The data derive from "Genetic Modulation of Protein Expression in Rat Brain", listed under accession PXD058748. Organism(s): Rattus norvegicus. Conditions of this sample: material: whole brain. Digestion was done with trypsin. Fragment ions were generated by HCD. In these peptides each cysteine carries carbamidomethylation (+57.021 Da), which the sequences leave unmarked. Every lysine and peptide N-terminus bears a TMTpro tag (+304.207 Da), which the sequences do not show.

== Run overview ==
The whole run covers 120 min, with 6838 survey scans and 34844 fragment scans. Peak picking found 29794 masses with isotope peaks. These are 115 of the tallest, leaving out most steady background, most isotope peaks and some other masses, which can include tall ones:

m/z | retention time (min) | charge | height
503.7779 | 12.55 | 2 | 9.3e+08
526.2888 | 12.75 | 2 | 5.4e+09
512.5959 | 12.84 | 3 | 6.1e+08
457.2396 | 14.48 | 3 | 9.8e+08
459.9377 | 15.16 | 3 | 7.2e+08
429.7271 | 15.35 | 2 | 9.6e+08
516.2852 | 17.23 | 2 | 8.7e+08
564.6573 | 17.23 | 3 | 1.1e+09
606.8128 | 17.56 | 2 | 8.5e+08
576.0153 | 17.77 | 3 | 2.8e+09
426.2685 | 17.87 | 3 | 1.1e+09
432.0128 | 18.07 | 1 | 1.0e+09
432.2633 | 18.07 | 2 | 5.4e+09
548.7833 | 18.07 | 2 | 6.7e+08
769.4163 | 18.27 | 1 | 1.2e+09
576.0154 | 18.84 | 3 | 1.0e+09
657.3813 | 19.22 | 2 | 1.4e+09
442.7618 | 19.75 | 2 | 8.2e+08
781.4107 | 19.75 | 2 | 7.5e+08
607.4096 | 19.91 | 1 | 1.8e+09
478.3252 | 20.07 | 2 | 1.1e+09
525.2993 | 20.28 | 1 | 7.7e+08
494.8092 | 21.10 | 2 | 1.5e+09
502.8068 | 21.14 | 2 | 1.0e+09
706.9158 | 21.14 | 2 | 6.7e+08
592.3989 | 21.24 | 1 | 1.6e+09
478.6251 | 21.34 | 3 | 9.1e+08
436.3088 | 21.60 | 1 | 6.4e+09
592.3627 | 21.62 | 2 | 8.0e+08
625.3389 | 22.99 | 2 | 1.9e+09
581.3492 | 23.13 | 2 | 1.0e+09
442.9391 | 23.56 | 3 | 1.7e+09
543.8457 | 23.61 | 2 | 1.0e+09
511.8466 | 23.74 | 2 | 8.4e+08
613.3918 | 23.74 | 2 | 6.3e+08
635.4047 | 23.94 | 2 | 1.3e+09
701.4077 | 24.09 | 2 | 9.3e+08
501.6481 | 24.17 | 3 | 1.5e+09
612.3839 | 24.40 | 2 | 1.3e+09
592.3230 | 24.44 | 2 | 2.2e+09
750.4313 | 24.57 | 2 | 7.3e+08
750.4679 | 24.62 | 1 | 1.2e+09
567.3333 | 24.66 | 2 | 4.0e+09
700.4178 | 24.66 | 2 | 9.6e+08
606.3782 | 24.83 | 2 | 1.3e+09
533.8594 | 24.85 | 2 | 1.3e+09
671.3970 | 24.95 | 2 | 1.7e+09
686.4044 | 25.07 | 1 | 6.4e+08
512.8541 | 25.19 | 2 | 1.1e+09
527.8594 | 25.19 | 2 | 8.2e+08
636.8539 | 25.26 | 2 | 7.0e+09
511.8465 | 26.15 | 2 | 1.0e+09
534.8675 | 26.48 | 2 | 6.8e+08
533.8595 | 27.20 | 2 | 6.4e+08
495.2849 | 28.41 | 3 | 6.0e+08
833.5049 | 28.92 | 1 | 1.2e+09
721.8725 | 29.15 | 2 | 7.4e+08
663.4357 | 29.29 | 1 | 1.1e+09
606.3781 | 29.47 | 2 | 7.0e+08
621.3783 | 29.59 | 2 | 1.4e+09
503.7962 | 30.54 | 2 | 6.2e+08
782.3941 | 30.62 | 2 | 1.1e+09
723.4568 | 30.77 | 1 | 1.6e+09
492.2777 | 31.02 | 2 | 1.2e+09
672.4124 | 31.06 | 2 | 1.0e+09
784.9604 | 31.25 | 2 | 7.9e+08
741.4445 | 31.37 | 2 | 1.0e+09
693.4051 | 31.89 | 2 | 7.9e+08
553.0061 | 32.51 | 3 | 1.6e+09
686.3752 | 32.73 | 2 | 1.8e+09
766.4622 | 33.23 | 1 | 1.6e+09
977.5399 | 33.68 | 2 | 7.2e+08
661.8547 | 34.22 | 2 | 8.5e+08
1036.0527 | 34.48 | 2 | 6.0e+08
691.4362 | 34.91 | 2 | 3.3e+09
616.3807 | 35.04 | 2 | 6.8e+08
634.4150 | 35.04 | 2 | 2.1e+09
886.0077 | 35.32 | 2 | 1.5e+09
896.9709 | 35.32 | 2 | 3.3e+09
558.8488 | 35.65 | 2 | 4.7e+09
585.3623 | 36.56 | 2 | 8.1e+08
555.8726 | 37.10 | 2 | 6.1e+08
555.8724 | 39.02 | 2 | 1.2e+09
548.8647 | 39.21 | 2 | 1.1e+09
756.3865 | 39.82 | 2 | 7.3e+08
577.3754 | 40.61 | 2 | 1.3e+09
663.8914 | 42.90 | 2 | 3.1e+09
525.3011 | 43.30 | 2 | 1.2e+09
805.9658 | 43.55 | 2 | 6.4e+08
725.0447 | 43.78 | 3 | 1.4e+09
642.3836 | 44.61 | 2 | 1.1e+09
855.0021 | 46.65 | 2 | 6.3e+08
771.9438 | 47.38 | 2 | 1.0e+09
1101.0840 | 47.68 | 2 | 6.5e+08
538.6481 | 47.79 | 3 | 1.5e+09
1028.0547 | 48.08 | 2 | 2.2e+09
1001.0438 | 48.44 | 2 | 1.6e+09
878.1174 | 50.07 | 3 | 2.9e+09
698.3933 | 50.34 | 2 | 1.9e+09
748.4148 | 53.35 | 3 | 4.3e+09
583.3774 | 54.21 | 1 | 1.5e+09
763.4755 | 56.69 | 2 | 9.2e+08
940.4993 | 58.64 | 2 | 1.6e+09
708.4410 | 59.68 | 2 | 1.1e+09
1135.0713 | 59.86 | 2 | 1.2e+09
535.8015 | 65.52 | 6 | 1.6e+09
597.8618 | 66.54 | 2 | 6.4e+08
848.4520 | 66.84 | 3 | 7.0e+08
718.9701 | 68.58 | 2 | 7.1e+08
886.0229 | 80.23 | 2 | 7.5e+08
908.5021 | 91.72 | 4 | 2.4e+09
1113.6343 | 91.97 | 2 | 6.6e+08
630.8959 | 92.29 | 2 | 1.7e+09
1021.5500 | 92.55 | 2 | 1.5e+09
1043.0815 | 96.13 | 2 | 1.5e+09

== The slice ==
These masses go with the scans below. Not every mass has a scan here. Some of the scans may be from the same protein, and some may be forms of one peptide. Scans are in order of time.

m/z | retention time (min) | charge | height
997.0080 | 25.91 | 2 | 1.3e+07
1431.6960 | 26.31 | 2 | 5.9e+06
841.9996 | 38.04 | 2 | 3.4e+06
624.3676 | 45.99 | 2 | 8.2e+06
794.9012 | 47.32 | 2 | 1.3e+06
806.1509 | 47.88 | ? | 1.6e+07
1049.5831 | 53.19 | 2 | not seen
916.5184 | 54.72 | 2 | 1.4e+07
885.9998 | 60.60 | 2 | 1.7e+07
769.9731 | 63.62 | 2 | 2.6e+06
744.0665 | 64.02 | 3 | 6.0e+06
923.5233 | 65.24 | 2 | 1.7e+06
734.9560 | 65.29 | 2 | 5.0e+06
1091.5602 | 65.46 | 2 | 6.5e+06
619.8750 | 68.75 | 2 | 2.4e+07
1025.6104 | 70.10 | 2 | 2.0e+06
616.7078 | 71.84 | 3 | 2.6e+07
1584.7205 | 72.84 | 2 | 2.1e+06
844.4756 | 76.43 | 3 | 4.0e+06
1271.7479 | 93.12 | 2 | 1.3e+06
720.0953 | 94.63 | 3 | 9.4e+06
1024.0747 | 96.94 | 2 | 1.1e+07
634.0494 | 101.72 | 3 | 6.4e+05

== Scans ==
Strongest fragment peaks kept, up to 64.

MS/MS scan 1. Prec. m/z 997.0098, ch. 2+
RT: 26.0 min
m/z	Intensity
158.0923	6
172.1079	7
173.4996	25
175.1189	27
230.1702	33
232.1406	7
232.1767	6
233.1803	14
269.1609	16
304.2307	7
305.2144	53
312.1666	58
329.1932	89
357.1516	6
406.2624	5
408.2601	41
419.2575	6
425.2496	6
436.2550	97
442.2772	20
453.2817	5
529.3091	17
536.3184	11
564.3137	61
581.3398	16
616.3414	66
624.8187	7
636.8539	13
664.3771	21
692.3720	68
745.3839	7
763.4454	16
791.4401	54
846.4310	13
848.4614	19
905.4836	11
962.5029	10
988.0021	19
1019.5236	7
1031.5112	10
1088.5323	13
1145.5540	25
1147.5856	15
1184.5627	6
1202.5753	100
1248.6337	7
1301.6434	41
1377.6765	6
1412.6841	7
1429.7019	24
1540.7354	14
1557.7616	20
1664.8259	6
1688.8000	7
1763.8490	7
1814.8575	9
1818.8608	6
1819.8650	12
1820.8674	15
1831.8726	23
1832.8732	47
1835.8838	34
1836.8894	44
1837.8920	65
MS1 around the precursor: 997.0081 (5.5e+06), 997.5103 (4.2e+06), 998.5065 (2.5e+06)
Annotated peaks: 158.0923 [y1-NH3]; 175.1189 [y1]; 232.1406 [y2]; 305.2144 [cleaved tag]; 312.1666 [y3-NH3]; 329.1932 [y3]; 408.2601 [a1]; 425.2496 [y4-NH3]; 436.2550 [b1]; 442.2772 [y4]; 529.3091 [y5]; 536.3184 [a2]; 564.3137 [b2]; 616.3414 [y6]; 664.3771 [a3]; 692.3720 [b3]; 745.3839 [y7]; 763.4454 [a4]; 791.4401 [b4]; 846.4310 [y8]; 848.4614 [b5]; 905.4836 [b6]; 962.5029 [b7]; 988.0021 [prec-H2O++]; 1019.5236 [b8]; 1031.5112 [y10]; 1088.5323 [y11]; 1145.5540 [y12]; 1147.5856 [b9]; 1184.5627 [y13-H2O]; 1202.5753 [y13]; 1248.6337 [b10]; 1301.6434 [y14]; 1377.6765 [b11]; 1412.6841 [y15-NH3]; 1429.7019 [y15]; 1540.7354 [y16-NH3]; 1557.7616 [y16]; 1664.8259 [b14]
Proposed peptide: MQQVGGGGQTESSLPGR - high, 99%
Protein: C-Jun-amino-terminal kinase-interacting protein 3 (Mapk8ip3, E9PSK7)

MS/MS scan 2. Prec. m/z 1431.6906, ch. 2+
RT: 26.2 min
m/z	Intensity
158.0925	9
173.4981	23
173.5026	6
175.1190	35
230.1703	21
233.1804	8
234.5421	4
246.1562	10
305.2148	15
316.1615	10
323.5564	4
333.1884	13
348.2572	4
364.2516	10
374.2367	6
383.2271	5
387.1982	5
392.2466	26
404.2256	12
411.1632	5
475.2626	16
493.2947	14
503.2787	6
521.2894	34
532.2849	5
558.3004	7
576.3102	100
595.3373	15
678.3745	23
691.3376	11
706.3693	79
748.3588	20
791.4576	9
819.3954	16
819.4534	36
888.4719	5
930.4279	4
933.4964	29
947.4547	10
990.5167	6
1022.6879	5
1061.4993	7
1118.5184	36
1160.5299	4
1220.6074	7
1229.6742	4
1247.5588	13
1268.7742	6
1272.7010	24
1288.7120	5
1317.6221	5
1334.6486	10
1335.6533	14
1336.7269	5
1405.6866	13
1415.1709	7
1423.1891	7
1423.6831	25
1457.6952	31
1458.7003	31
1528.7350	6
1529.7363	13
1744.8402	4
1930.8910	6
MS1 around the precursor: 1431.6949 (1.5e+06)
Annotated peaks: 158.0925 [y1-NH3]; 175.1190 [y1]; 246.1562 [y2]; 305.2148 [cleaved tag]; 316.1615 [y3-NH3]; 333.1884 [y3]; 364.2516 [a1]; 387.1982 [y4-NH3]; 392.2466 [b1]; 404.2256 [y4]; 475.2626 [y5]; 493.2947 [a2]; 503.2787 [b2-H2O]; 521.2894 [b2]; 558.3004 [y6-H2O]; 576.3102 [y6]; 678.3745 [a4]; 691.3376 [y7]; 706.3693 [b4]; 748.3588 [y8]; 791.4576 [a5]; 819.3954 [y9]; 819.4534 [b5]; 930.4279 [y10-NH3]; 933.4964 [b6]; 947.4547 [y10]; 990.5167 [b7]; 1061.4993 [y11]; 1118.5184 [y12]; 1220.6074 [b9]; 1247.5588 [y13]; 1317.6221 [b10-NH3]; 1334.6486 [b10]; 1335.6533 [b10 isotope]; 1405.6866 [b11]; 1423.1891 [prec-NH3++]; 1457.6952 [y15]; 1458.7003 [y15 isotope]; 1528.7350 [y16]
Proposed peptide: SEGQLNGETNAPIEGNQAGDTAASAR - high, 99%
Protein: Protein SON (Son, F1MAQ7)

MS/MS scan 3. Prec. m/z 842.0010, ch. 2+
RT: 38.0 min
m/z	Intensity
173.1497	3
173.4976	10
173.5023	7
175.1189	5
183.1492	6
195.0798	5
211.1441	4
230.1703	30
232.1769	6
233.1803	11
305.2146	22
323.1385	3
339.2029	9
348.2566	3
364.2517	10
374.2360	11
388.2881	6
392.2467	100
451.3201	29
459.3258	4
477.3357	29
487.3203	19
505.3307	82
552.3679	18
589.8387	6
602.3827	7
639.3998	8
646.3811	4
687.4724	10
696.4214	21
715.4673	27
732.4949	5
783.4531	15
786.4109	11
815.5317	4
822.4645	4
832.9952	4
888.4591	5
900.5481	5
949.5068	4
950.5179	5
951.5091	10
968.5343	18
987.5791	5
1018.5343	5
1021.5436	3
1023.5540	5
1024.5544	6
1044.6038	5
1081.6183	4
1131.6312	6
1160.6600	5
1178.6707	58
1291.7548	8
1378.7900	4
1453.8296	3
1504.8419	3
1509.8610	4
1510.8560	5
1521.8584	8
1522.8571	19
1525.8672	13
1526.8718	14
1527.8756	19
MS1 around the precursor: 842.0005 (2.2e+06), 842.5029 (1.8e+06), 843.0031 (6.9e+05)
Annotated peaks: 183.1492 [int. LP-CO]; 211.1441 [int. LP]; 305.2146 [cleaved tag]; 339.2029 [int. PLQ]; 364.2517 [a1]; 392.2467 [b1]; 451.3201 [y1]; 477.3357 [a2]; 487.3203 [b2-H2O]; 505.3307 [b2]; 552.3679 [y2]; 589.8387 [y9++]; 602.3827 [b3]; 639.3998 [y3]; 646.3811 [y10++]; 687.4724 [a4]; 696.4214 [y4]; 715.4673 [b4]; 783.4531 [y5]; 822.4645 [y6-H2O]; 832.9952 [prec-H2O++]; 900.5481 [b6]; 950.5179 [y7-H2O]; 951.5091 [y7-NH3]; 968.5343 [y7]; 987.5791 [b7]; 1044.6038 [b8]; 1081.6183 [y8]; 1131.6312 [b9]; 1160.6600 [y9-H2O]; 1178.6707 [y9]; 1291.7548 [y10]
Proposed peptide: SLPLQGSGSTK - high, 99%
Protein: A-kinase anchoring protein 9 (Akap9, A0A0G2K548)

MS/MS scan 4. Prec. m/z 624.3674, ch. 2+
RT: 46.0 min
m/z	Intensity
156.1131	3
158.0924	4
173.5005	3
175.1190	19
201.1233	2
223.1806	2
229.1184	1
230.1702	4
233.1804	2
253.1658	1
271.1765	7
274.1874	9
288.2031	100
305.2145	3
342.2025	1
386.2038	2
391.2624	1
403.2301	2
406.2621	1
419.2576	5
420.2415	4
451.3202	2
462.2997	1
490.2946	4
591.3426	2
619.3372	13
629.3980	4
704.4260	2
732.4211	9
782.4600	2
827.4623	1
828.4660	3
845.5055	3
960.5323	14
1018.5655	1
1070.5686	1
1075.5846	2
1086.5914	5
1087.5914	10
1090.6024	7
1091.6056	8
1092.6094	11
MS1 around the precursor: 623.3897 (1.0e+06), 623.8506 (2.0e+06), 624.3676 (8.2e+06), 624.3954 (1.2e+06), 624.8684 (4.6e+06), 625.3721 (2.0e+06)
Annotated peaks: 158.0924 [y1-NH3]; 175.1190 [y1]; 201.1233 [int. ID-CO]; 229.1184 [int. ID]; 271.1765 [y2-NH3]; 288.2031 [y2]; 305.2145 [cleaved tag]; 342.2025 [int. LID]; 386.2038 [y3-NH3]; 391.2624 [a1]; 403.2301 [y3]; 419.2576 [b1]; 462.2997 [a2]; 490.2946 [b2]; 591.3426 [a3]; 619.3372 [b3]; 629.3980 [y5]; 704.4260 [a4]; 732.4211 [b4]; 845.5055 [b5]; 960.5323 [b6]
Proposed peptide: NAELIDLR - high, 99%
Protein: A-kinase anchoring protein 9 (Akap9, A0A0G2K548)

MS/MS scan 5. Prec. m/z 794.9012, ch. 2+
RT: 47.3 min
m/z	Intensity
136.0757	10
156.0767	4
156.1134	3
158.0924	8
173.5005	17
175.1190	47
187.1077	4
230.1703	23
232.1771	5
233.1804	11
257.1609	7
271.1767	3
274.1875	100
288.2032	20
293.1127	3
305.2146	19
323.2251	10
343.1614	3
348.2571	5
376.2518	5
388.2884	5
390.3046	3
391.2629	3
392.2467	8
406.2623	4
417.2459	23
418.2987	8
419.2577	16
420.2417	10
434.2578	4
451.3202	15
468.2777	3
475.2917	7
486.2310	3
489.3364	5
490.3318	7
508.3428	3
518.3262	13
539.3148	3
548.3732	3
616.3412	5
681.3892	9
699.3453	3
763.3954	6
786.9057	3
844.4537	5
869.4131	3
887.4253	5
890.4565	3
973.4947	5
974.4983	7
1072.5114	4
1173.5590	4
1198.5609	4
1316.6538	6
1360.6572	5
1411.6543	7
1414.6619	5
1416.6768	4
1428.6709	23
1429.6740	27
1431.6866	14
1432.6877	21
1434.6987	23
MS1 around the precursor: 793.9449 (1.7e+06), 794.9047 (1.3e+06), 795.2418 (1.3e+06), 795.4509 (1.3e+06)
Annotated peaks: 158.0924 [y1-NH3]; 175.1190 [y1]; 271.1767 [y2-NH3]; 288.2032 [y2]; 305.2146 [cleaved tag]; 392.2467 [b1]; 417.2459 [y3]; 539.3148 [b2]; 699.3453 [b3]; 869.4131 [b5-H2O]; 887.4253 [b5]; 890.4565 [y8]
Proposed peptide: SFCSTVADEIR - high, 99%
Protein: Glutamate receptor ionotropic, kainate 3 (Grik3, P42264)
Looks chimeric with: NVYYELNDVR [z=2] - 274.1875 [y2]; 518.3262 [b2]; 616.3412 [y5]; 681.3892 [b3]; 844.4537 [b4]; 973.4947 [b5]

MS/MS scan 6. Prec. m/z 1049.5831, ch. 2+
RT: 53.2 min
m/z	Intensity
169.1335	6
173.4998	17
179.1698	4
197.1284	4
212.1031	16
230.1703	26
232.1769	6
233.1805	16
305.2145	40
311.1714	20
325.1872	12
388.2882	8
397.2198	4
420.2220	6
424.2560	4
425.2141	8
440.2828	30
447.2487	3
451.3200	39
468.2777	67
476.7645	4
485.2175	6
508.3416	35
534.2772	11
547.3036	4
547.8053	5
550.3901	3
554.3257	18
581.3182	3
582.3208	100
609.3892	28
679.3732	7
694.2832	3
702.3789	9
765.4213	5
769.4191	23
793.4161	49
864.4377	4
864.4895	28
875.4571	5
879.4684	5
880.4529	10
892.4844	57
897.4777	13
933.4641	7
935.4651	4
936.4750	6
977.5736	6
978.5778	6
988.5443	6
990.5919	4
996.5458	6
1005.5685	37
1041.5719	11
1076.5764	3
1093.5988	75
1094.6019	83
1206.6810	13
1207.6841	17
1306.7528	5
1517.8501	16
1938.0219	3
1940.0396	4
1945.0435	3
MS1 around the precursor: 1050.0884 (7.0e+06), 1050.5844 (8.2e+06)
Annotated peaks: 169.1335 [int. PV-CO]; 197.1284 [int. PV]; 212.1031 [int. NP]; 305.2145 [cleaved tag]; 311.1714 [int. PNV]; 325.1872 [int. PVQ]; 424.2560 [int. PNVL]; 425.2141 [int. NPNV]; 440.2828 [a1]; 451.3200 [y1]; 468.2777 [b1]; 485.2175 [int. PVQC]; 508.3416 [y2]; 547.3036 [y7++]; 547.8053 [y7++ isotope]; 554.3257 [a2]; 582.3208 [b2]; 609.3892 [y3]; 679.3732 [b3]; 765.4213 [a4]; 769.4191 [y4]; 793.4161 [b4]; 864.4895 [a5]; 875.4571 [b5-NH3]; 879.4684 [y5-H2O]; 880.4529 [y5-NH3]; 892.4844 [b5]; 897.4777 [y5]; 977.5736 [a6]; 978.5778 [a6 isotope]; 988.5443 [b6-NH3]; 996.5458 [y6]; 1005.5685 [b6]; 1076.5764 [y7-NH3]; 1093.5988 [y7]; 1094.6019 [y7 isotope]; 1206.6810 [y8]; 1207.6841 [y8 isotope]
Proposed peptide: YNPNVLPVQCTGK - high, 99%
Protein: Sodium/potassium-transporting ATPase subunit beta-1 (Atp1b1, P07340)

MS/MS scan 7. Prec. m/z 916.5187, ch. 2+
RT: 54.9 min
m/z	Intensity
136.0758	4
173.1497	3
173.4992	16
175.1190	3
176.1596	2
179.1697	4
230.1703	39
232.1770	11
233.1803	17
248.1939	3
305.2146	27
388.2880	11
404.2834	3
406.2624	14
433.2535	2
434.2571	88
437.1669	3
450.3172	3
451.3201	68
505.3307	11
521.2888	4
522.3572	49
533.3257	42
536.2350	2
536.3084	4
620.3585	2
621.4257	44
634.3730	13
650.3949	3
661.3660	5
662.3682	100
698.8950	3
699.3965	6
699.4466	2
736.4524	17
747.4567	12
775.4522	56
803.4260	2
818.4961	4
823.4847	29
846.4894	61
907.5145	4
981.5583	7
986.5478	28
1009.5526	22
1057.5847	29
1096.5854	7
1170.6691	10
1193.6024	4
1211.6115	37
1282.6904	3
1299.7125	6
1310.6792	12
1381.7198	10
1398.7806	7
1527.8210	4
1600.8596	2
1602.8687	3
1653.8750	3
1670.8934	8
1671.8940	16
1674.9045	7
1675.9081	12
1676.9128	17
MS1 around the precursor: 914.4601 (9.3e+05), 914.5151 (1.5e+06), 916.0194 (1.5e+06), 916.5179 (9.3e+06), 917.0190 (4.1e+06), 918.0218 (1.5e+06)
Annotated peaks: 136.0758 [Y immonium]; 305.2146 [cleaved tag]; 406.2624 [a1]; 434.2571 [b1]; 437.1669 [int. AYSD]; 451.3201 [y1]; 505.3307 [a2]; 522.3572 [y2]; 533.3257 [b2]; 621.4257 [y3]; 634.3730 [a3]; 662.3682 [b3]; 736.4524 [y4]; 747.4567 [a4]; 775.4522 [b4]; 818.4961 [a5]; 823.4847 [y5]; 846.4894 [b5]; 907.5145 [prec-H2O++]; 981.5583 [a6]; 986.5478 [y6]; 1009.5526 [b6]; 1057.5847 [y7]; 1096.5854 [b7]; 1170.6691 [y8]; 1193.6024 [b8-H2O]; 1211.6115 [b8]; 1282.6904 [y9-NH3]; 1299.7125 [y9]; 1310.6792 [b9]; 1381.7198 [b10]; 1398.7806 [y10]
Proposed peptide: EVEIAYSDVAK - high, 99%
Protein: Chloride intracellular channel protein 4 (Clic4, Q9Z0W7)

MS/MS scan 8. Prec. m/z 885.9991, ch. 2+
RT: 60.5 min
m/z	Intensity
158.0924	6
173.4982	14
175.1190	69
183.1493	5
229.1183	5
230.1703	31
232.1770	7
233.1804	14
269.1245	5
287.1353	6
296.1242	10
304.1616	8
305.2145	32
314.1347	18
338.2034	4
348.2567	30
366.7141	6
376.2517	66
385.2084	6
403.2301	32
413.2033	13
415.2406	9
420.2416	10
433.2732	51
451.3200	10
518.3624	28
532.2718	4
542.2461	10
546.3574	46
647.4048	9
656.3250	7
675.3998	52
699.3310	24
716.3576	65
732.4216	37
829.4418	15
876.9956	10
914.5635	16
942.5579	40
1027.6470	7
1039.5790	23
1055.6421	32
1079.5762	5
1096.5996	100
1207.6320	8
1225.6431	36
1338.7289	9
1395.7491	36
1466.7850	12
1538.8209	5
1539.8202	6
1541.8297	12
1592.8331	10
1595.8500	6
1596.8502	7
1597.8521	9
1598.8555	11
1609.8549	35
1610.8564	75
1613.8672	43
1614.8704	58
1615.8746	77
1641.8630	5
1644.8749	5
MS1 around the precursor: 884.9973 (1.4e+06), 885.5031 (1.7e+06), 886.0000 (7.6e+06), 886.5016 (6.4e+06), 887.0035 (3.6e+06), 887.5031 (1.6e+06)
Annotated peaks: 158.0924 [y1-NH3]; 175.1190 [y1]; 229.1183 [int. EV]; 287.1353 [y2-NH3]; 296.1242 [int. PSE-H2O]; 304.1616 [y2]; 305.2145 [cleaved tag]; 314.1347 [int. PSE]; 348.2567 [a1]; 376.2517 [b1]; 403.2301 [y3]; 413.2033 [int. PSEV]; 433.2732 [b2]; 518.3624 [a3]; 532.2718 [y4]; 542.2461 [int. PSEVE]; 546.3574 [b3]; 647.4048 [a4]; 675.3998 [b4]; 699.3310 [y6-NH3]; 716.3576 [y6]; 732.4216 [b5]; 829.4418 [y7]; 876.9956 [prec-H2O++]; 914.5635 [a7]; 942.5579 [b7]; 1027.6470 [a8]; 1039.5790 [y9]; 1055.6421 [b8]; 1079.5762 [y10-NH3]; 1096.5996 [y10]; 1207.6320 [y11-H2O]; 1225.6431 [y11]; 1338.7289 [y12]; 1395.7491 [y13]
Proposed peptide: AGIEGPLLPSEVER - high, 99%
Protein: Protein SON (Son, F1MAQ7)

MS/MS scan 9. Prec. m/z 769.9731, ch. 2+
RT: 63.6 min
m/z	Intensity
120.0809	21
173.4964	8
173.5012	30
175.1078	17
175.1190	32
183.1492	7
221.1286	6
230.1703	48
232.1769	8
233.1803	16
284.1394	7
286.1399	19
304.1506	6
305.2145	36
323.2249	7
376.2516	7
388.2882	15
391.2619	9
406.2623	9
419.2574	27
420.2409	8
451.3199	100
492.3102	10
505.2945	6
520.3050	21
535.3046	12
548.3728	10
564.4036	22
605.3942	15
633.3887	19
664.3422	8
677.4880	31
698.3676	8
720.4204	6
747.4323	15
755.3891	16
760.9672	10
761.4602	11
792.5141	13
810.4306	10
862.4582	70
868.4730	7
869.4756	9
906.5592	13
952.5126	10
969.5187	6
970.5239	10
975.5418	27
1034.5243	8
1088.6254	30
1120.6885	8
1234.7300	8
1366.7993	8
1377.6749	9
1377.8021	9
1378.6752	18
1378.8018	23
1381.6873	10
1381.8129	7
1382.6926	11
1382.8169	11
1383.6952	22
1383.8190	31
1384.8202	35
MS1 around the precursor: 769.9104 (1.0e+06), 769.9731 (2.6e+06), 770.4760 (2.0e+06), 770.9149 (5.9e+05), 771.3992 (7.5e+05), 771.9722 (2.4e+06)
Annotated peaks: 305.2145 [cleaved tag]; 391.2619 [a1]; 419.2574 [b1]; 451.3199 [y1]; 492.3102 [a2]; 520.3050 [b2]; 564.4036 [y2]; 605.3942 [a3]; 633.3887 [b3]; 677.4880 [y3]; 747.4323 [b4]; 760.9672 [prec-H2O++]; 761.4602 [prec-NH3++]; 792.5141 [y4]; 862.4582 [b5]; 906.5592 [y5]; 975.5418 [b6]; 1088.6254 [b7]; 1120.6885 [y7]
Proposed peptide: NTLNDLLK - high, 99%
Protein: Semaphorin 6D (Sema6d, A0A0G2JZC4)

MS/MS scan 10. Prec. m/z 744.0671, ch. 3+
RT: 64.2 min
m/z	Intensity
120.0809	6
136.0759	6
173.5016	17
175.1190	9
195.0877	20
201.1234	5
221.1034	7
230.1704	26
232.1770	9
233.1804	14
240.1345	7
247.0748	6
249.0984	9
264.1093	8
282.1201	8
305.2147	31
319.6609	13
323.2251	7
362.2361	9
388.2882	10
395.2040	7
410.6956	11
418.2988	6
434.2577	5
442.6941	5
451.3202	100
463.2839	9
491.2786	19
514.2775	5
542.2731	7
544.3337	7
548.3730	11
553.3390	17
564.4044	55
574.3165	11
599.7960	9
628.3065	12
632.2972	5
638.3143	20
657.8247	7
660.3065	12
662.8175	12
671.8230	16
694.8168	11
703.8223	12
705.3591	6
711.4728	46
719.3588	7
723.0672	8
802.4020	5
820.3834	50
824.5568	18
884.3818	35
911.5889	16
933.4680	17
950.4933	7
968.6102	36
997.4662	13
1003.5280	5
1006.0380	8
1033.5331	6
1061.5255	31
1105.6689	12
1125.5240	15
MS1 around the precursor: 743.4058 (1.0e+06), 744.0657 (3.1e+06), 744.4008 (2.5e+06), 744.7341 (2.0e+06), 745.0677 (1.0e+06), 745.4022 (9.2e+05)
Annotated peaks: 120.0809 [F immonium]; 195.0877 [int. HG]; 201.1234 [int. SL]; 247.0748 [int. MD]; 264.1093 [int. HGS-H2O]; 282.1201 [int. HGS]; 305.2147 [cleaved tag]; 362.2361 [b1]; 395.2040 [int. HGSL]; 451.3202 [y1]; 463.2839 [a2]; 491.2786 [b2]; 544.3337 [y7-H2O++]; 553.3390 [y7++]; 564.4044 [y2]; 574.3165 [b3-CH4SO]; 638.3143 [b3]; 660.3065 [b9++]; 694.8168 [b10-H2O++]; 703.8223 [b10++]; 705.3591 [b4-CH4SO]; 711.4728 [y3]; 820.3834 [b5-CH4SO]; 824.5568 [y4]; 884.3818 [b5]; 911.5889 [y5]; 933.4680 [b6-CH4SO]; 968.6102 [y6]; 997.4662 [b6]; 1061.5255 [b7-CH4SO]; 1105.6689 [y7]; 1125.5240 [b7]
Proposed peptide: GEM[Oxidation]MDLQHGSLFLK - high, 99%
Protein: L-lactate dehydrogenase A chain (Ldha, P04642)

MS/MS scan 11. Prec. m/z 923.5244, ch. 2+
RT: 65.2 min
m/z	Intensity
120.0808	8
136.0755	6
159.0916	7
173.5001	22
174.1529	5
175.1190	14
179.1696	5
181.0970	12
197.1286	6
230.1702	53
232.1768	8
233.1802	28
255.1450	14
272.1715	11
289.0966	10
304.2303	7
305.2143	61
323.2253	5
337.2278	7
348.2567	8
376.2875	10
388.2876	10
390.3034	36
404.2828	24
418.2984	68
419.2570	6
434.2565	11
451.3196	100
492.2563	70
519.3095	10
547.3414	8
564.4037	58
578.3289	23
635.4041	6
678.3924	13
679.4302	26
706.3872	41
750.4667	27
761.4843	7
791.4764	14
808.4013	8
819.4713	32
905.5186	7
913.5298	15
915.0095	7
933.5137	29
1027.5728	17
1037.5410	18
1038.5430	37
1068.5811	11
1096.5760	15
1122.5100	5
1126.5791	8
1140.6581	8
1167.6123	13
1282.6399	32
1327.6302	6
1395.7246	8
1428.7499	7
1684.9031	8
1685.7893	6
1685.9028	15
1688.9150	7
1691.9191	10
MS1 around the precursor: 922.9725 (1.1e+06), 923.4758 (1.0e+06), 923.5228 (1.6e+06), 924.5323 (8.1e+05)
Annotated peaks: 136.0755 [Y immonium]; 289.0966 [int. CQ]; 305.2143 [cleaved tag]; 390.3034 [a1]; 418.2984 [b1]; 451.3196 [y1]; 564.4037 [y2]; 578.3289 [b2]; 678.3924 [a3]; 679.4302 [y3]; 706.3872 [b3]; 750.4667 [y4]; 791.4764 [a4]; 819.4713 [b4]; 905.5186 [a5]; 913.5298 [y5]; 915.0095 [prec-NH3++]; 933.5137 [b5]; 1027.5728 [y6]; 1068.5811 [a6]; 1096.5760 [b6]; 1140.6581 [y7]; 1167.6123 [b7]; 1282.6399 [b8]; 1395.7246 [b9]; 1428.7499 [y9]
Proposed peptide: LCQLNYADIK - high, 99%
Protein: NAD-capped RNA hydrolase NUDT12 (Nudt12, A6JR91)

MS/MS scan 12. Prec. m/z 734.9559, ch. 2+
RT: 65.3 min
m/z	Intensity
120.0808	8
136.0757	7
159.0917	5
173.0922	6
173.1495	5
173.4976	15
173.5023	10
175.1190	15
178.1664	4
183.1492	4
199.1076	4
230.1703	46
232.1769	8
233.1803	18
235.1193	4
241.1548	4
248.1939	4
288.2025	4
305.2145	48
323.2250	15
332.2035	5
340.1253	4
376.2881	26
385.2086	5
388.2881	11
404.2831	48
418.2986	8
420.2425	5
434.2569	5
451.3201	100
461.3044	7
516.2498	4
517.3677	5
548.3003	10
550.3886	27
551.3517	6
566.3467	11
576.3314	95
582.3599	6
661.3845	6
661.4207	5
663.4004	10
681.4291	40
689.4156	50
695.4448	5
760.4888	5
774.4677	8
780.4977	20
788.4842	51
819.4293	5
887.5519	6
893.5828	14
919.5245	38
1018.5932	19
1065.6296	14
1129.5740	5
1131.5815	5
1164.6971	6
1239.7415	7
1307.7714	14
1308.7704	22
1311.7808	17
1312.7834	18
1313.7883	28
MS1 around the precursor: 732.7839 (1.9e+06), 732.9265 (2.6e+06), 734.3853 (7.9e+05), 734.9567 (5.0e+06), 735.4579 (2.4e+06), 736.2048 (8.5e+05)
Annotated peaks: 305.2145 [cleaved tag]; 376.2881 [a1]; 385.2086 [int. GDIV]; 404.2831 [b1]; 451.3201 [y1]; 461.3044 [b2]; 550.3886 [y2]; 576.3314 [b3]; 661.4207 [a4]; 681.4291 [y3]; 689.4156 [b4]; 760.4888 [a5]; 780.4977 [y4]; 788.4842 [b5]; 893.5828 [y5]; 919.5245 [b6]; 1018.5932 [b7]; 1065.6296 [y7]
Proposed peptide: VGDIVMVK - high, 99%
Protein: Phospholipid-transporting ATPase (Atp11a, D4A7K5)

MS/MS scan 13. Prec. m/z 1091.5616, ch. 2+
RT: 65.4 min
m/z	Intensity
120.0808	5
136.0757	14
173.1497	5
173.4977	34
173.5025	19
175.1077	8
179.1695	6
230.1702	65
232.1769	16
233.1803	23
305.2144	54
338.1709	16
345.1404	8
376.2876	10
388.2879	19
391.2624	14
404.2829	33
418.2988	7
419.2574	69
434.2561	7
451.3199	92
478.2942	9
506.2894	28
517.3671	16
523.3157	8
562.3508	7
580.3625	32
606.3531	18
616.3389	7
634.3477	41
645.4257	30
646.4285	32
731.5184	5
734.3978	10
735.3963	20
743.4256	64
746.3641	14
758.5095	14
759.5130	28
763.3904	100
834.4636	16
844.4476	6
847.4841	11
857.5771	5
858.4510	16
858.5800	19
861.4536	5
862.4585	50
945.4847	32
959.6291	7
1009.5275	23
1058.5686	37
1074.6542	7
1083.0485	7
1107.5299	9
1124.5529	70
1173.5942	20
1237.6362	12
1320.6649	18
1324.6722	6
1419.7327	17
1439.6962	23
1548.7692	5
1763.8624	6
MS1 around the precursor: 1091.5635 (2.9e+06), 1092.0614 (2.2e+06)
Annotated peaks: 120.0808 [F immonium]; 136.0757 [Y immonium]; 305.2144 [cleaved tag]; 345.1404 [int. SQE]; 391.2624 [a1]; 419.2574 [b1]; 451.3199 [y1]; 478.2942 [a2]; 506.2894 [b2]; 562.3508 [y2-H2O]; 580.3625 [y2]; 606.3531 [a3]; 616.3389 [b3-H2O]; 634.3477 [b3]; 735.3963 [a4]; 743.4256 [y3]; 746.3641 [b4-NH3]; 763.3904 [b4]; 834.4636 [a5]; 844.4476 [b5-H2O]; 858.4510 [y4]; 862.4585 [b5]; 945.4847 [y5]; 1009.5275 [b6]; 1058.5686 [y6]; 1083.0485 [prec-NH3++]; 1107.5299 [b7-NH3]; 1124.5529 [b7]; 1173.5942 [y7]; 1237.6362 [b8]; 1320.6649 [y8]; 1324.6722 [b9]; 1419.7327 [y9]; 1439.6962 [b10]; 1548.7692 [y10]; 1763.8624 [y12]
Proposed peptide: NSQEVFDLSDYEK - high, 99%
Protein: Pleckstrin homology domain-containing family O member 1 (Plekho1, Q5BJM5)

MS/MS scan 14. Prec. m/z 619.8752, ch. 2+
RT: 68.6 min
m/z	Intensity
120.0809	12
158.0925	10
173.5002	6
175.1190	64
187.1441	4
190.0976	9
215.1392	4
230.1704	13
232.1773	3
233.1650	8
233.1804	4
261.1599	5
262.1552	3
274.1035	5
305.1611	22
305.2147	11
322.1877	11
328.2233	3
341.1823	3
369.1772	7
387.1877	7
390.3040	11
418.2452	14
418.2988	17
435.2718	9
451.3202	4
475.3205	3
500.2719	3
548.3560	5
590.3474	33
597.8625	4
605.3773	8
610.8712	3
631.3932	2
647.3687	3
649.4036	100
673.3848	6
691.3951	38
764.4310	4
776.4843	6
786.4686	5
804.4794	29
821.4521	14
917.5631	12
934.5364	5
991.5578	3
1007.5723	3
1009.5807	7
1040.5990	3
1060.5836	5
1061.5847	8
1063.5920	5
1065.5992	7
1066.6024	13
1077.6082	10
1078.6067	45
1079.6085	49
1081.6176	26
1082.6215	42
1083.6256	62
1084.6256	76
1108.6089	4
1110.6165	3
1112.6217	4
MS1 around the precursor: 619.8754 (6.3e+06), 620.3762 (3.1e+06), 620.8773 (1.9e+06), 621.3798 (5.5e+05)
Annotated peaks: 120.0809 [F immonium]; 158.0925 [y1-NH3]; 175.1190 [y1]; 187.1441 [int. TI-CO]; 215.1392 [int. TI]; 233.1650 [int. LF-CO]; 261.1599 [int. LF]; 274.1035 [int. GDT]; 305.1611 [y2-NH3]; 305.2147 [cleaved tag]; 322.1877 [y2]; 328.2233 [int. TIL]; 387.1877 [int. GDTI]; 390.3040 [a1]; 418.2452 [y3-NH3]; 418.2988 [b1]; 435.2718 [y3]; 475.3205 [b2]; 548.3560 [y4]; 590.3474 [b3]; 610.8712 [prec-H2O++]; 631.3932 [y5-H2O]; 649.4036 [y5]; 673.3848 [b4-H2O]; 691.3951 [b4]; 764.4310 [y6]; 776.4843 [a5]; 786.4686 [b5-H2O]; 804.4794 [b5]; 821.4521 [y7]; 917.5631 [b6]
Proposed peptide: IGDTILFR - high, 99%
Protein: NADH-cytochrome b5 reductase 2 (Cyb5r2, Q6AY12)

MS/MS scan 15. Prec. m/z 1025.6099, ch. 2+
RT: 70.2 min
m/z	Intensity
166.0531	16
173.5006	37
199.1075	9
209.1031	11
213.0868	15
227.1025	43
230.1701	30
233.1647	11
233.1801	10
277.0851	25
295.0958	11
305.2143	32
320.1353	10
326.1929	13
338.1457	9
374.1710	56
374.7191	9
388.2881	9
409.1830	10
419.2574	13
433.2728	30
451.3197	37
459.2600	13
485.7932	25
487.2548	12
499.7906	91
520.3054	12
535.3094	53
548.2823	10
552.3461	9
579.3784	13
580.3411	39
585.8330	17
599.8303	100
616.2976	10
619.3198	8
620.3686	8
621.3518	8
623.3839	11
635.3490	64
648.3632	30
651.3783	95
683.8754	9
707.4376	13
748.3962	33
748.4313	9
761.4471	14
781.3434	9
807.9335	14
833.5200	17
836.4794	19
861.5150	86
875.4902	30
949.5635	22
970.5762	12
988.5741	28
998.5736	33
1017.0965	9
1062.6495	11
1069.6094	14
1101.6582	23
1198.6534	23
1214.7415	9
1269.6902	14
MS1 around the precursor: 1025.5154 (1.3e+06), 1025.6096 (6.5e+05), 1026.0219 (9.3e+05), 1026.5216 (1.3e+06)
Annotated peaks: 305.2143 [cleaved tag]; 419.2574 [b1]; 451.3197 [y1]; 520.3054 [b2]; 579.3784 [y2]; 620.3686 [a3]; 648.3632 [b3]; 707.4376 [y3]; 761.4471 [b4]; 836.4794 [y4]; 875.4902 [b5]; 949.5635 [y5]; 988.5741 [b6]; 1017.0965 [prec-NH3++]; 1062.6495 [y6]; 1101.6582 [b7]; 1214.7415 [b8]
Proposed peptide: NTQLNLLLEQQK - high, 99%
Protein: A-kinase anchoring protein 9 (Akap9, A0A0G2K548)

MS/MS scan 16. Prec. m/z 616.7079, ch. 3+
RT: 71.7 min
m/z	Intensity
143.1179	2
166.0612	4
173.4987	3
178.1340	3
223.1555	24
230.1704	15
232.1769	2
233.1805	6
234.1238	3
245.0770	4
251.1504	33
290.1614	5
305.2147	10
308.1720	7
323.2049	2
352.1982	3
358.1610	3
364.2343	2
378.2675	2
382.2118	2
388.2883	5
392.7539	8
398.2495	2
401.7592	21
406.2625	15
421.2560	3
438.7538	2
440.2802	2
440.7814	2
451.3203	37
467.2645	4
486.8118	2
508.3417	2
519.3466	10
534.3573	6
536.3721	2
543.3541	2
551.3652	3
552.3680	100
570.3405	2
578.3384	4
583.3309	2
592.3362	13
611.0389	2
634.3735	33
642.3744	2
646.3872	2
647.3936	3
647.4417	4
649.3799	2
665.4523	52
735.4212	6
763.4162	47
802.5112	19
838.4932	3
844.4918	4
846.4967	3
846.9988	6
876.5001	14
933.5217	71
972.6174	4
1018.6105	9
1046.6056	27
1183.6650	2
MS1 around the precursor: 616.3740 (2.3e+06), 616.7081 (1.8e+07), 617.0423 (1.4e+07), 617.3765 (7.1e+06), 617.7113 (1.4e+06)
Annotated peaks: 223.1555 [int. IH-CO]; 245.0770 [int. DE]; 251.1504 [int. IH]; 305.2147 [cleaved tag]; 308.1720 [int. GIH]; 352.1982 [int. HLT]; 358.1610 [int. LDE]; 364.2343 [int. IHL]; 378.2675 [a1]; 392.7539 [y4-H2O++]; 401.7592 [y4++]; 406.2625 [b1]; 421.2560 [int. LGIH]; 451.3203 [y1]; 486.8118 [y6++]; 519.3466 [b2]; 534.3573 [y2-H2O]; 543.3541 [y7++]; 552.3680 [y2]; 583.3309 [b8-H2O++]; 592.3362 [b8++]; 611.0389 [prec-NH3+++]; 634.3735 [b3]; 647.4417 [y3-H2O]; 665.4523 [y3]; 735.4212 [a4]; 763.4162 [b4]; 802.5112 [y4]; 876.5001 [b5]; 933.5217 [b6]; 972.6174 [y6]; 1018.6105 [a7]; 1046.6056 [b7]; 1183.6650 [b8]
Proposed peptide: TLDELGIHLTK - high, 99%
Protein: 116 kDa U5 small nuclear ribonucleoprotein component (Eftud2, F1LM66)

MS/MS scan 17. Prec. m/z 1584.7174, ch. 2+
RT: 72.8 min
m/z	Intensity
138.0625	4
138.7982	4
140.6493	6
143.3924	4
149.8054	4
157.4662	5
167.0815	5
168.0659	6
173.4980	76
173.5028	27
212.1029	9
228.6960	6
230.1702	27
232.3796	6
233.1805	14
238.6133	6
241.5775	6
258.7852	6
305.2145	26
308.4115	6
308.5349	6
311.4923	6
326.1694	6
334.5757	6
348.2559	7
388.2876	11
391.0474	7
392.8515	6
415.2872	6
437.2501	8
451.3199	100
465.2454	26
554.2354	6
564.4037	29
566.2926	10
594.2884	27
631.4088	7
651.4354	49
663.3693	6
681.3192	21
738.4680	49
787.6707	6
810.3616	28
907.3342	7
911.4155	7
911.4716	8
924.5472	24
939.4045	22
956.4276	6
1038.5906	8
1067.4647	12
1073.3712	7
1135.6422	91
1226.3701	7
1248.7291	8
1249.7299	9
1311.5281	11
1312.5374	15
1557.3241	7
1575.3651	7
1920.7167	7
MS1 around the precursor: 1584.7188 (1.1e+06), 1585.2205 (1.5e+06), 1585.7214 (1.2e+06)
Annotated peaks: 212.1029 [int. PN]; 305.2145 [cleaved tag]; 326.1694 [int. DIP]; 437.2501 [a1]; 451.3199 [y1]; 465.2454 [b1]; 564.4037 [y2]; 566.2926 [a2]; 594.2884 [b2]; 651.4354 [y3]; 681.3192 [b3]; 738.4680 [y4]; 810.3616 [b4]; 911.4155 [a5]; 924.5472 [y5]; 939.4045 [b5]; 1038.5906 [y6]; 1067.4647 [b6]; 1135.6422 [y7]; 1248.7291 [y8]; 1249.7299 [y8 isotope]; 1311.5281 [b8]; 1312.5374 [b8 isotope]; 1920.7167 [b14]
Proposed peptide: CESEEQEDGGGCYDIPNWSSLK - high, 99%
Protein: Glycogen debranching enzyme (Agl, A6HVA9)

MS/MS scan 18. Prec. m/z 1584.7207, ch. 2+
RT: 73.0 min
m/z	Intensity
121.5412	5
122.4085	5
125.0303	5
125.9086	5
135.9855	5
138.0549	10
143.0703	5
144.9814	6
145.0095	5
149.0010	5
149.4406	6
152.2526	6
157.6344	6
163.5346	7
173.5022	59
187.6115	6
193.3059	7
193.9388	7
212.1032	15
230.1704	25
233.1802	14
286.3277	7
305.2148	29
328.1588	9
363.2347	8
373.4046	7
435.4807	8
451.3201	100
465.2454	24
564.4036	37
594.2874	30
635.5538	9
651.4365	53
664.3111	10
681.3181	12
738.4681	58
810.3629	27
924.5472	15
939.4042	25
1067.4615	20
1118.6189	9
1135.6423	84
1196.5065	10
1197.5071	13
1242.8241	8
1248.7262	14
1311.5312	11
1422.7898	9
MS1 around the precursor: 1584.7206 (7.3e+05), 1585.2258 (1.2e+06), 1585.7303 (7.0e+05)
Same precursor as scan 17 and at about the same time. Recurring here: scan 17's b8, y1, y2, y3, y4, y5, y7 and y8.
Annotated peaks: 212.1032 [int. PN]; 305.2148 [cleaved tag]; 451.3201 [y1]; 465.2454 [b1]; 564.4036 [y2]; 594.2874 [b2]; 651.4365 [y3]; 681.3181 [b3]; 738.4681 [y4]; 810.3629 [b4]; 924.5472 [y5]; 939.4042 [b5]; 1067.4615 [b6]; 1118.6189 [y7-NH3]; 1135.6423 [y7]; 1196.5065 [b7]; 1197.5071 [b7 isotope]; 1248.7262 [y8]; 1311.5312 [b8]
Proposed peptide: CESEEQEDGGGCYDIPNWSSLK - high, 99%
Protein: Glycogen debranching enzyme (Agl, A6HVA9)

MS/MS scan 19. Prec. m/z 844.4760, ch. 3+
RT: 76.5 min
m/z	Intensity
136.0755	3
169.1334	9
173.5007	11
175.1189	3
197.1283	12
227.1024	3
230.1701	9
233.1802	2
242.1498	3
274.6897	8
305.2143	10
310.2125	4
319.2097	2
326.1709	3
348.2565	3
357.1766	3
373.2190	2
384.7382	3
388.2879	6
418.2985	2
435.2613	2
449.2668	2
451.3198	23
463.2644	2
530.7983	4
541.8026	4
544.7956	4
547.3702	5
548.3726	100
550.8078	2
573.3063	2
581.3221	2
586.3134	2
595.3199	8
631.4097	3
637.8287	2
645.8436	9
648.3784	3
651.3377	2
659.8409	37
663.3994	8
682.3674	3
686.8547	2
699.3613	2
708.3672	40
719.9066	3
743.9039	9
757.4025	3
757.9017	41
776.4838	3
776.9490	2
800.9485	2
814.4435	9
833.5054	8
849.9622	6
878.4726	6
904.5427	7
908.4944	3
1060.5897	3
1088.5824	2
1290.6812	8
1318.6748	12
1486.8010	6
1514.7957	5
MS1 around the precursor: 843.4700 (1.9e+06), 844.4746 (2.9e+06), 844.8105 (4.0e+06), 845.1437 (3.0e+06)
Annotated peaks: 136.0755 [Y immonium]; 169.1334 [int. PV-CO]; 197.1283 [int. PV]; 227.1024 [int. EP]; 242.1498 [int. IAG]; 274.6897 [y2++]; 305.2143 [cleaved tag]; 310.2125 [int. PVI]; 326.1709 [int. EPV]; 357.1766 [int. AGLD]; 373.2190 [b4-NH3++]; 451.3198 [y1]; 463.2644 [b5++]; 544.7956 [b6++]; 548.3726 [y2]; 586.3134 [b7-H2O++]; 595.3199 [b7++]; 648.3784 [b3-NH3]; 659.8409 [b8++]; 663.3994 [y3]; 699.3613 [b9-H2O++]; 708.3672 [b9++]; 757.9017 [b10++]; 776.4838 [y4]; 814.4435 [b11++]; 833.5054 [y5]; 849.9622 [b12++]; 878.4726 [b13++]; 904.5427 [y6]; 908.4944 [b5-NH3]; 1060.5897 [a6]; 1088.5824 [b6]; 1290.6812 [a8]; 1318.6748 [b8]; 1486.8010 [a10]; 1514.7957 [b10]
Proposed peptide: RFGPYYTEPVIAGLDPK - high, 99%
Protein: Proteasome subunit beta type-3 (Psmb3, P40112)

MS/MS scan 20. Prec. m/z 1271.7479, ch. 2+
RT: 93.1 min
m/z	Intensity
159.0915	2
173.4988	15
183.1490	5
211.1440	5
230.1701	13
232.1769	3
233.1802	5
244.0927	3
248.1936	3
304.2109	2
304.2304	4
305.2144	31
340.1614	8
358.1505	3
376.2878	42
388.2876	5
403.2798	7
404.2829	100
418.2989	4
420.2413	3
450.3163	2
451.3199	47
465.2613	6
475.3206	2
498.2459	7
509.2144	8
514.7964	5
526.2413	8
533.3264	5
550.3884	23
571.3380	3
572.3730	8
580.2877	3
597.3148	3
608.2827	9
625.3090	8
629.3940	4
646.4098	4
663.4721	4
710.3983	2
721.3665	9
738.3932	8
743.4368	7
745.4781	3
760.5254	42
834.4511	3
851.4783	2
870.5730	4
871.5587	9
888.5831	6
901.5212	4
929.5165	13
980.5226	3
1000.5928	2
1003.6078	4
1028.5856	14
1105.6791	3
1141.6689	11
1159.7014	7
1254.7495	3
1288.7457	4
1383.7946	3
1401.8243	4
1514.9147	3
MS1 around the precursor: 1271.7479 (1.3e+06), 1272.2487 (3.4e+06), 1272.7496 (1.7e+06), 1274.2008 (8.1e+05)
Annotated peaks: 159.0915 [W immonium]; 183.1490 [int. PI-CO]; 211.1440 [int. PI]; 244.0927 [int. DQ]; 305.2144 [cleaved tag]; 340.1614 [int. PAGN]; 358.1505 [int. GNW]; 376.2878 [a1]; 404.2829 [b1]; 451.3199 [y1]; 526.2413 [int. PAGNW]; 550.3884 [y2]; 572.3730 [b3]; 625.3090 [int. PAGNWV]; 629.3940 [b4]; 663.4721 [y3]; 743.4368 [b5]; 760.5254 [y4]; 871.5587 [y5-NH3]; 888.5831 [y5]; 901.5212 [a6]; 929.5165 [b6]; 1000.5928 [a7]; 1003.6078 [y6]; 1028.5856 [b7]; 1141.6689 [b8]; 1159.7014 [y8]; 1254.7495 [b9]; 1288.7457 [y9]; 1383.7946 [b10]; 1401.8243 [y10]; 1514.9147 [y11]
Proposed peptide: VPAGNWVLIEGVDQPIVK - high, 99%
Protein: 116 kDa U5 small nuclear ribonucleoprotein component (Eftud2, F1LM66)

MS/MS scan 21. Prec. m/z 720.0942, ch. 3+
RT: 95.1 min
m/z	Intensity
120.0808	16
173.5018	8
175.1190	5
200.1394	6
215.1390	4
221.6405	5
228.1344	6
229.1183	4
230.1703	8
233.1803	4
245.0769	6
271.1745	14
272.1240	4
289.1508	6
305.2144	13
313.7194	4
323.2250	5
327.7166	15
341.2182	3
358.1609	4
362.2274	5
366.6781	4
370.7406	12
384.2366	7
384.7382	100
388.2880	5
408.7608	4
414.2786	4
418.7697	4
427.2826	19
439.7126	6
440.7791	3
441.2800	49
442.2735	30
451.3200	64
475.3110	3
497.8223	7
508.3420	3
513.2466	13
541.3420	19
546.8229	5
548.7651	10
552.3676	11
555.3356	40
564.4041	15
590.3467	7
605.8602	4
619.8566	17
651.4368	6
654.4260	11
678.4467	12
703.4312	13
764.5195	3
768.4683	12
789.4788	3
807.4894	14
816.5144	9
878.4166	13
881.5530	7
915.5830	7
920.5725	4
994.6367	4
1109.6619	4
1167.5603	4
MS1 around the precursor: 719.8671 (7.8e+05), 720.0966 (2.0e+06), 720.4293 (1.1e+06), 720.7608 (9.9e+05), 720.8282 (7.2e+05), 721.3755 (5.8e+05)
Annotated peaks: 200.1394 [int. LN-CO]; 221.6405 [b1++]; 228.1344 [int. LN]; 229.1183 [int. LD]; 245.0769 [int. DE]; 271.1745 [b2++]; 305.2144 [cleaved tag]; 327.7166 [b3++]; 341.2182 [int. LNL]; 358.1609 [int. LDE]; 384.7382 [b4++]; 414.2786 [a1]; 441.2800 [b5++]; 442.2735 [b1]; 451.3200 [y1]; 497.8223 [b6++]; 541.3420 [b2]; 546.8229 [b7-NH3++]; 555.3356 [b7++]; 564.4041 [y2]; 619.8566 [b8++]; 654.4260 [b3]; 678.4467 [y3]; 768.4683 [b4]; 789.4788 [y4-H2O]; 807.4894 [y4]; 881.5530 [b5]; 920.5725 [y5]; 994.6367 [b6]; 1109.6619 [b7]
Proposed peptide: HVLNLLDEIENIK - high, 99%
Protein: Exocyst complex component 4 (Exoc4, Q62824)

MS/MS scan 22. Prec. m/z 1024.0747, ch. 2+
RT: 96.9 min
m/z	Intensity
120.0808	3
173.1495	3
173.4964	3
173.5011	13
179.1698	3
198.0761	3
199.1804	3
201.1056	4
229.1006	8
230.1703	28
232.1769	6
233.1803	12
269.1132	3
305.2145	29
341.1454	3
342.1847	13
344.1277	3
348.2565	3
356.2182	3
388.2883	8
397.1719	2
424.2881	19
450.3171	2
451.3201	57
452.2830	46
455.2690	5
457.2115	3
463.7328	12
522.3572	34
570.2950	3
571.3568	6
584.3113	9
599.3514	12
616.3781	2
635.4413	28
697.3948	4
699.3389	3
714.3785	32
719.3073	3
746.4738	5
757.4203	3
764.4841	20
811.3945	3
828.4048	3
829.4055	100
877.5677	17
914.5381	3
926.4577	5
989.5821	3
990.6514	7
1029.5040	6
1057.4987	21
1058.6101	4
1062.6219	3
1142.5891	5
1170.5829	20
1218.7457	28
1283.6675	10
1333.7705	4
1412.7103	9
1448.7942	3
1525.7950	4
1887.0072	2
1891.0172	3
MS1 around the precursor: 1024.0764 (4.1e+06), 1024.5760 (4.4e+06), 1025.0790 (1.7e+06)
Annotated peaks: 120.0808 [F immonium]; 201.1056 [int. PM-CO]; 229.1006 [int. PM]; 305.2145 [cleaved tag]; 342.1847 [int. PML]; 344.1277 [int. DPM]; 356.2182 [int. LLE]; 424.2881 [a1]; 451.3201 [y1]; 452.2830 [b1]; 455.2690 [int. PMLL]; 457.2115 [int. DPML]; 522.3572 [y2]; 571.3568 [a2]; 584.3113 [int. PMLLE]; 599.3514 [b2]; 635.4413 [y3]; 697.3948 [int. PMLLEL]; 714.3785 [b3]; 746.4738 [y4-H2O]; 764.4841 [y4]; 811.3945 [b4-H2O]; 829.4055 [b4]; 877.5677 [y5]; 926.4577 [b5]; 990.6514 [y6]; 1029.5040 [a6]; 1057.4987 [b6]; 1142.5891 [a7]; 1170.5829 [b7]; 1218.7457 [y8]; 1283.6675 [b8]; 1333.7705 [y9]; 1412.7103 [b9]; 1448.7942 [y10]; 1525.7950 [b10]
Proposed peptide: FFDDPMLLELAK - high, 99%
Protein: 116 kDa U5 small nuclear ribonucleoprotein component (Eftud2, F1LM66)

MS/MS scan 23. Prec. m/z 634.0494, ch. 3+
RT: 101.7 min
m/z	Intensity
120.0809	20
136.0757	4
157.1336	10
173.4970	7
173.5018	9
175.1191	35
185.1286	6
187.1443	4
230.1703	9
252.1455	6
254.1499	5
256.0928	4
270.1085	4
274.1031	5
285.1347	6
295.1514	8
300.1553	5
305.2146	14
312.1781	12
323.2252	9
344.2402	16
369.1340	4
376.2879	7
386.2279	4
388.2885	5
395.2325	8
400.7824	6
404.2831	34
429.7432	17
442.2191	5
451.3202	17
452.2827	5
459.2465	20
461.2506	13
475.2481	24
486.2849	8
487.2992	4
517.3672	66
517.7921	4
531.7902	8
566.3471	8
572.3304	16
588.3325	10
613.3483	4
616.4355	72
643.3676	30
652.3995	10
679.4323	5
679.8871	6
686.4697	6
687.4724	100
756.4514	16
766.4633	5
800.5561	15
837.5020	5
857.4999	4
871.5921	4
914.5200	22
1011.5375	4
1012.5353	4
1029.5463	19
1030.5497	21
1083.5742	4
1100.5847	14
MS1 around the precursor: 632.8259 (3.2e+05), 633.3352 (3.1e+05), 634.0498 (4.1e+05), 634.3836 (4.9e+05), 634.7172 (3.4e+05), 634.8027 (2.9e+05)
Annotated peaks: 120.0809 [F immonium]; 157.1336 [int. AL-CO]; 175.1191 [y1]; 185.1286 [int. AL]; 256.0928 [int. DGT-H2O]; 274.1031 [int. DGT]; 285.1347 [int. FH]; 295.1514 [y2-NH3]; 300.1553 [int. LAD]; 305.2146 [cleaved tag]; 312.1781 [y2]; 376.2879 [a1]; 404.2831 [b1]; 442.2191 [y3-NH3]; 459.2465 [y3]; 517.3672 [b2]; 572.3304 [y4]; 616.4355 [b3]; 643.3676 [y5]; 687.4724 [b4]; 756.4514 [y6]; 800.5561 [b5]; 857.4999 [y7]; 871.5921 [b6]; 914.5200 [y8]; 1011.5375 [y9-H2O]; 1012.5353 [y9-H2O isotope]; 1029.5463 [y9]; 1030.5497 [y9 isotope]; 1100.5847 [y10]
Proposed peptide: VLVALADGTLAIFHR - high, 99%
Protein: C-Jun-amino-terminal kinase-interacting protein 3 (Mapk8ip3, E9PSK7)

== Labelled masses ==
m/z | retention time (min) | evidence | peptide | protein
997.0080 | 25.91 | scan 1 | MQQVGGGGQTESSLPGR | Mapk8ip3
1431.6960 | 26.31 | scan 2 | SEGQLNGETNAPIEGNQAGDTAASAR | Son
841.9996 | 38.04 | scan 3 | SLPLQGSGSTK | Akap9
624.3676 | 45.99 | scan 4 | NAELIDLR | Akap9
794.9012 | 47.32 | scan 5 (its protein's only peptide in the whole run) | SFCSTVADEIR | Grik3 (rests on one peptide)
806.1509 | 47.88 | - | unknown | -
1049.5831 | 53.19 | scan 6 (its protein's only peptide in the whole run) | YNPNVLPVQCTGK | Atp1b1 (rests on one peptide)
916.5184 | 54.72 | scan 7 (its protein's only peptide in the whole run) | EVEIAYSDVAK | Clic4 (rests on one peptide)
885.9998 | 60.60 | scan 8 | AGIEGPLLPSEVER | Son
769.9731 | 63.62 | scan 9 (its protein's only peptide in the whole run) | NTLNDLLK | Sema6d (rests on one peptide)
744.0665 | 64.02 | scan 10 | GEM[Oxidation]MDLQHGSLFLK | Ldha
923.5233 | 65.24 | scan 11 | LCQLNYADIK | Nudt12
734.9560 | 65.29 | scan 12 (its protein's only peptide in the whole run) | VGDIVMVK | Atp11a (rests on one peptide)
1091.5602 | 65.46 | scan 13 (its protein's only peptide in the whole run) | NSQEVFDLSDYEK | Plekho1 (rests on one peptide)
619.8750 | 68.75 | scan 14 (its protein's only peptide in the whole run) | IGDTILFR | Cyb5r2 (rests on one peptide)
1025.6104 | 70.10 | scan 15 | NTQLNLLLEQQK | Akap9
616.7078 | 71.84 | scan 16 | TLDELGIHLTK | Eftud2
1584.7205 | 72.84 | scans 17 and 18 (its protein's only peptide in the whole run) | CESEEQEDGGGCYDIPNWSSLK | Agl (rests on one peptide)
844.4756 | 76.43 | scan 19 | RFGPYYTEPVIAGLDPK | Psmb3
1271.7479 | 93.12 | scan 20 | VPAGNWVLIEGVDQPIVK | Eftud2
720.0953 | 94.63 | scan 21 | HVLNLLDEIENIK | Exoc4
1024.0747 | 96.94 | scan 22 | FFDDPMLLELAK | Eftud2
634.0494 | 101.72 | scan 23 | VLVALADGTLAIFHR | Mapk8ip3

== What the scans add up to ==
- Scans 1 and 23: 2 peptides of C-Jun-amino-terminal kinase-interacting protein 3 (Mapk8ip3, E9PSK7). These scans cover residues 184-200 and 998-1012 of its 1322 residues.
- Scans 2 and 8: 2 peptides of Protein SON (Son, F1MAQ7). These scans cover residues 29-54 and 1770-1783 of its 2446 residues.
- Scans 3, 4 and 15: 3 peptides of A-kinase anchoring protein 9 (Akap9, A0A0G2K548). These scans cover residues 2010-2017, 2458-2468 and 3199-3210 of its 3847 residues.
- Scans 16, 20 and 22: 3 peptides of 116 kDa U5 small nuclear ribonucleoprotein component (Eftud2, F1LM66). These scans cover residues 392-402, 541-558 and 949-960 of its 969 residues.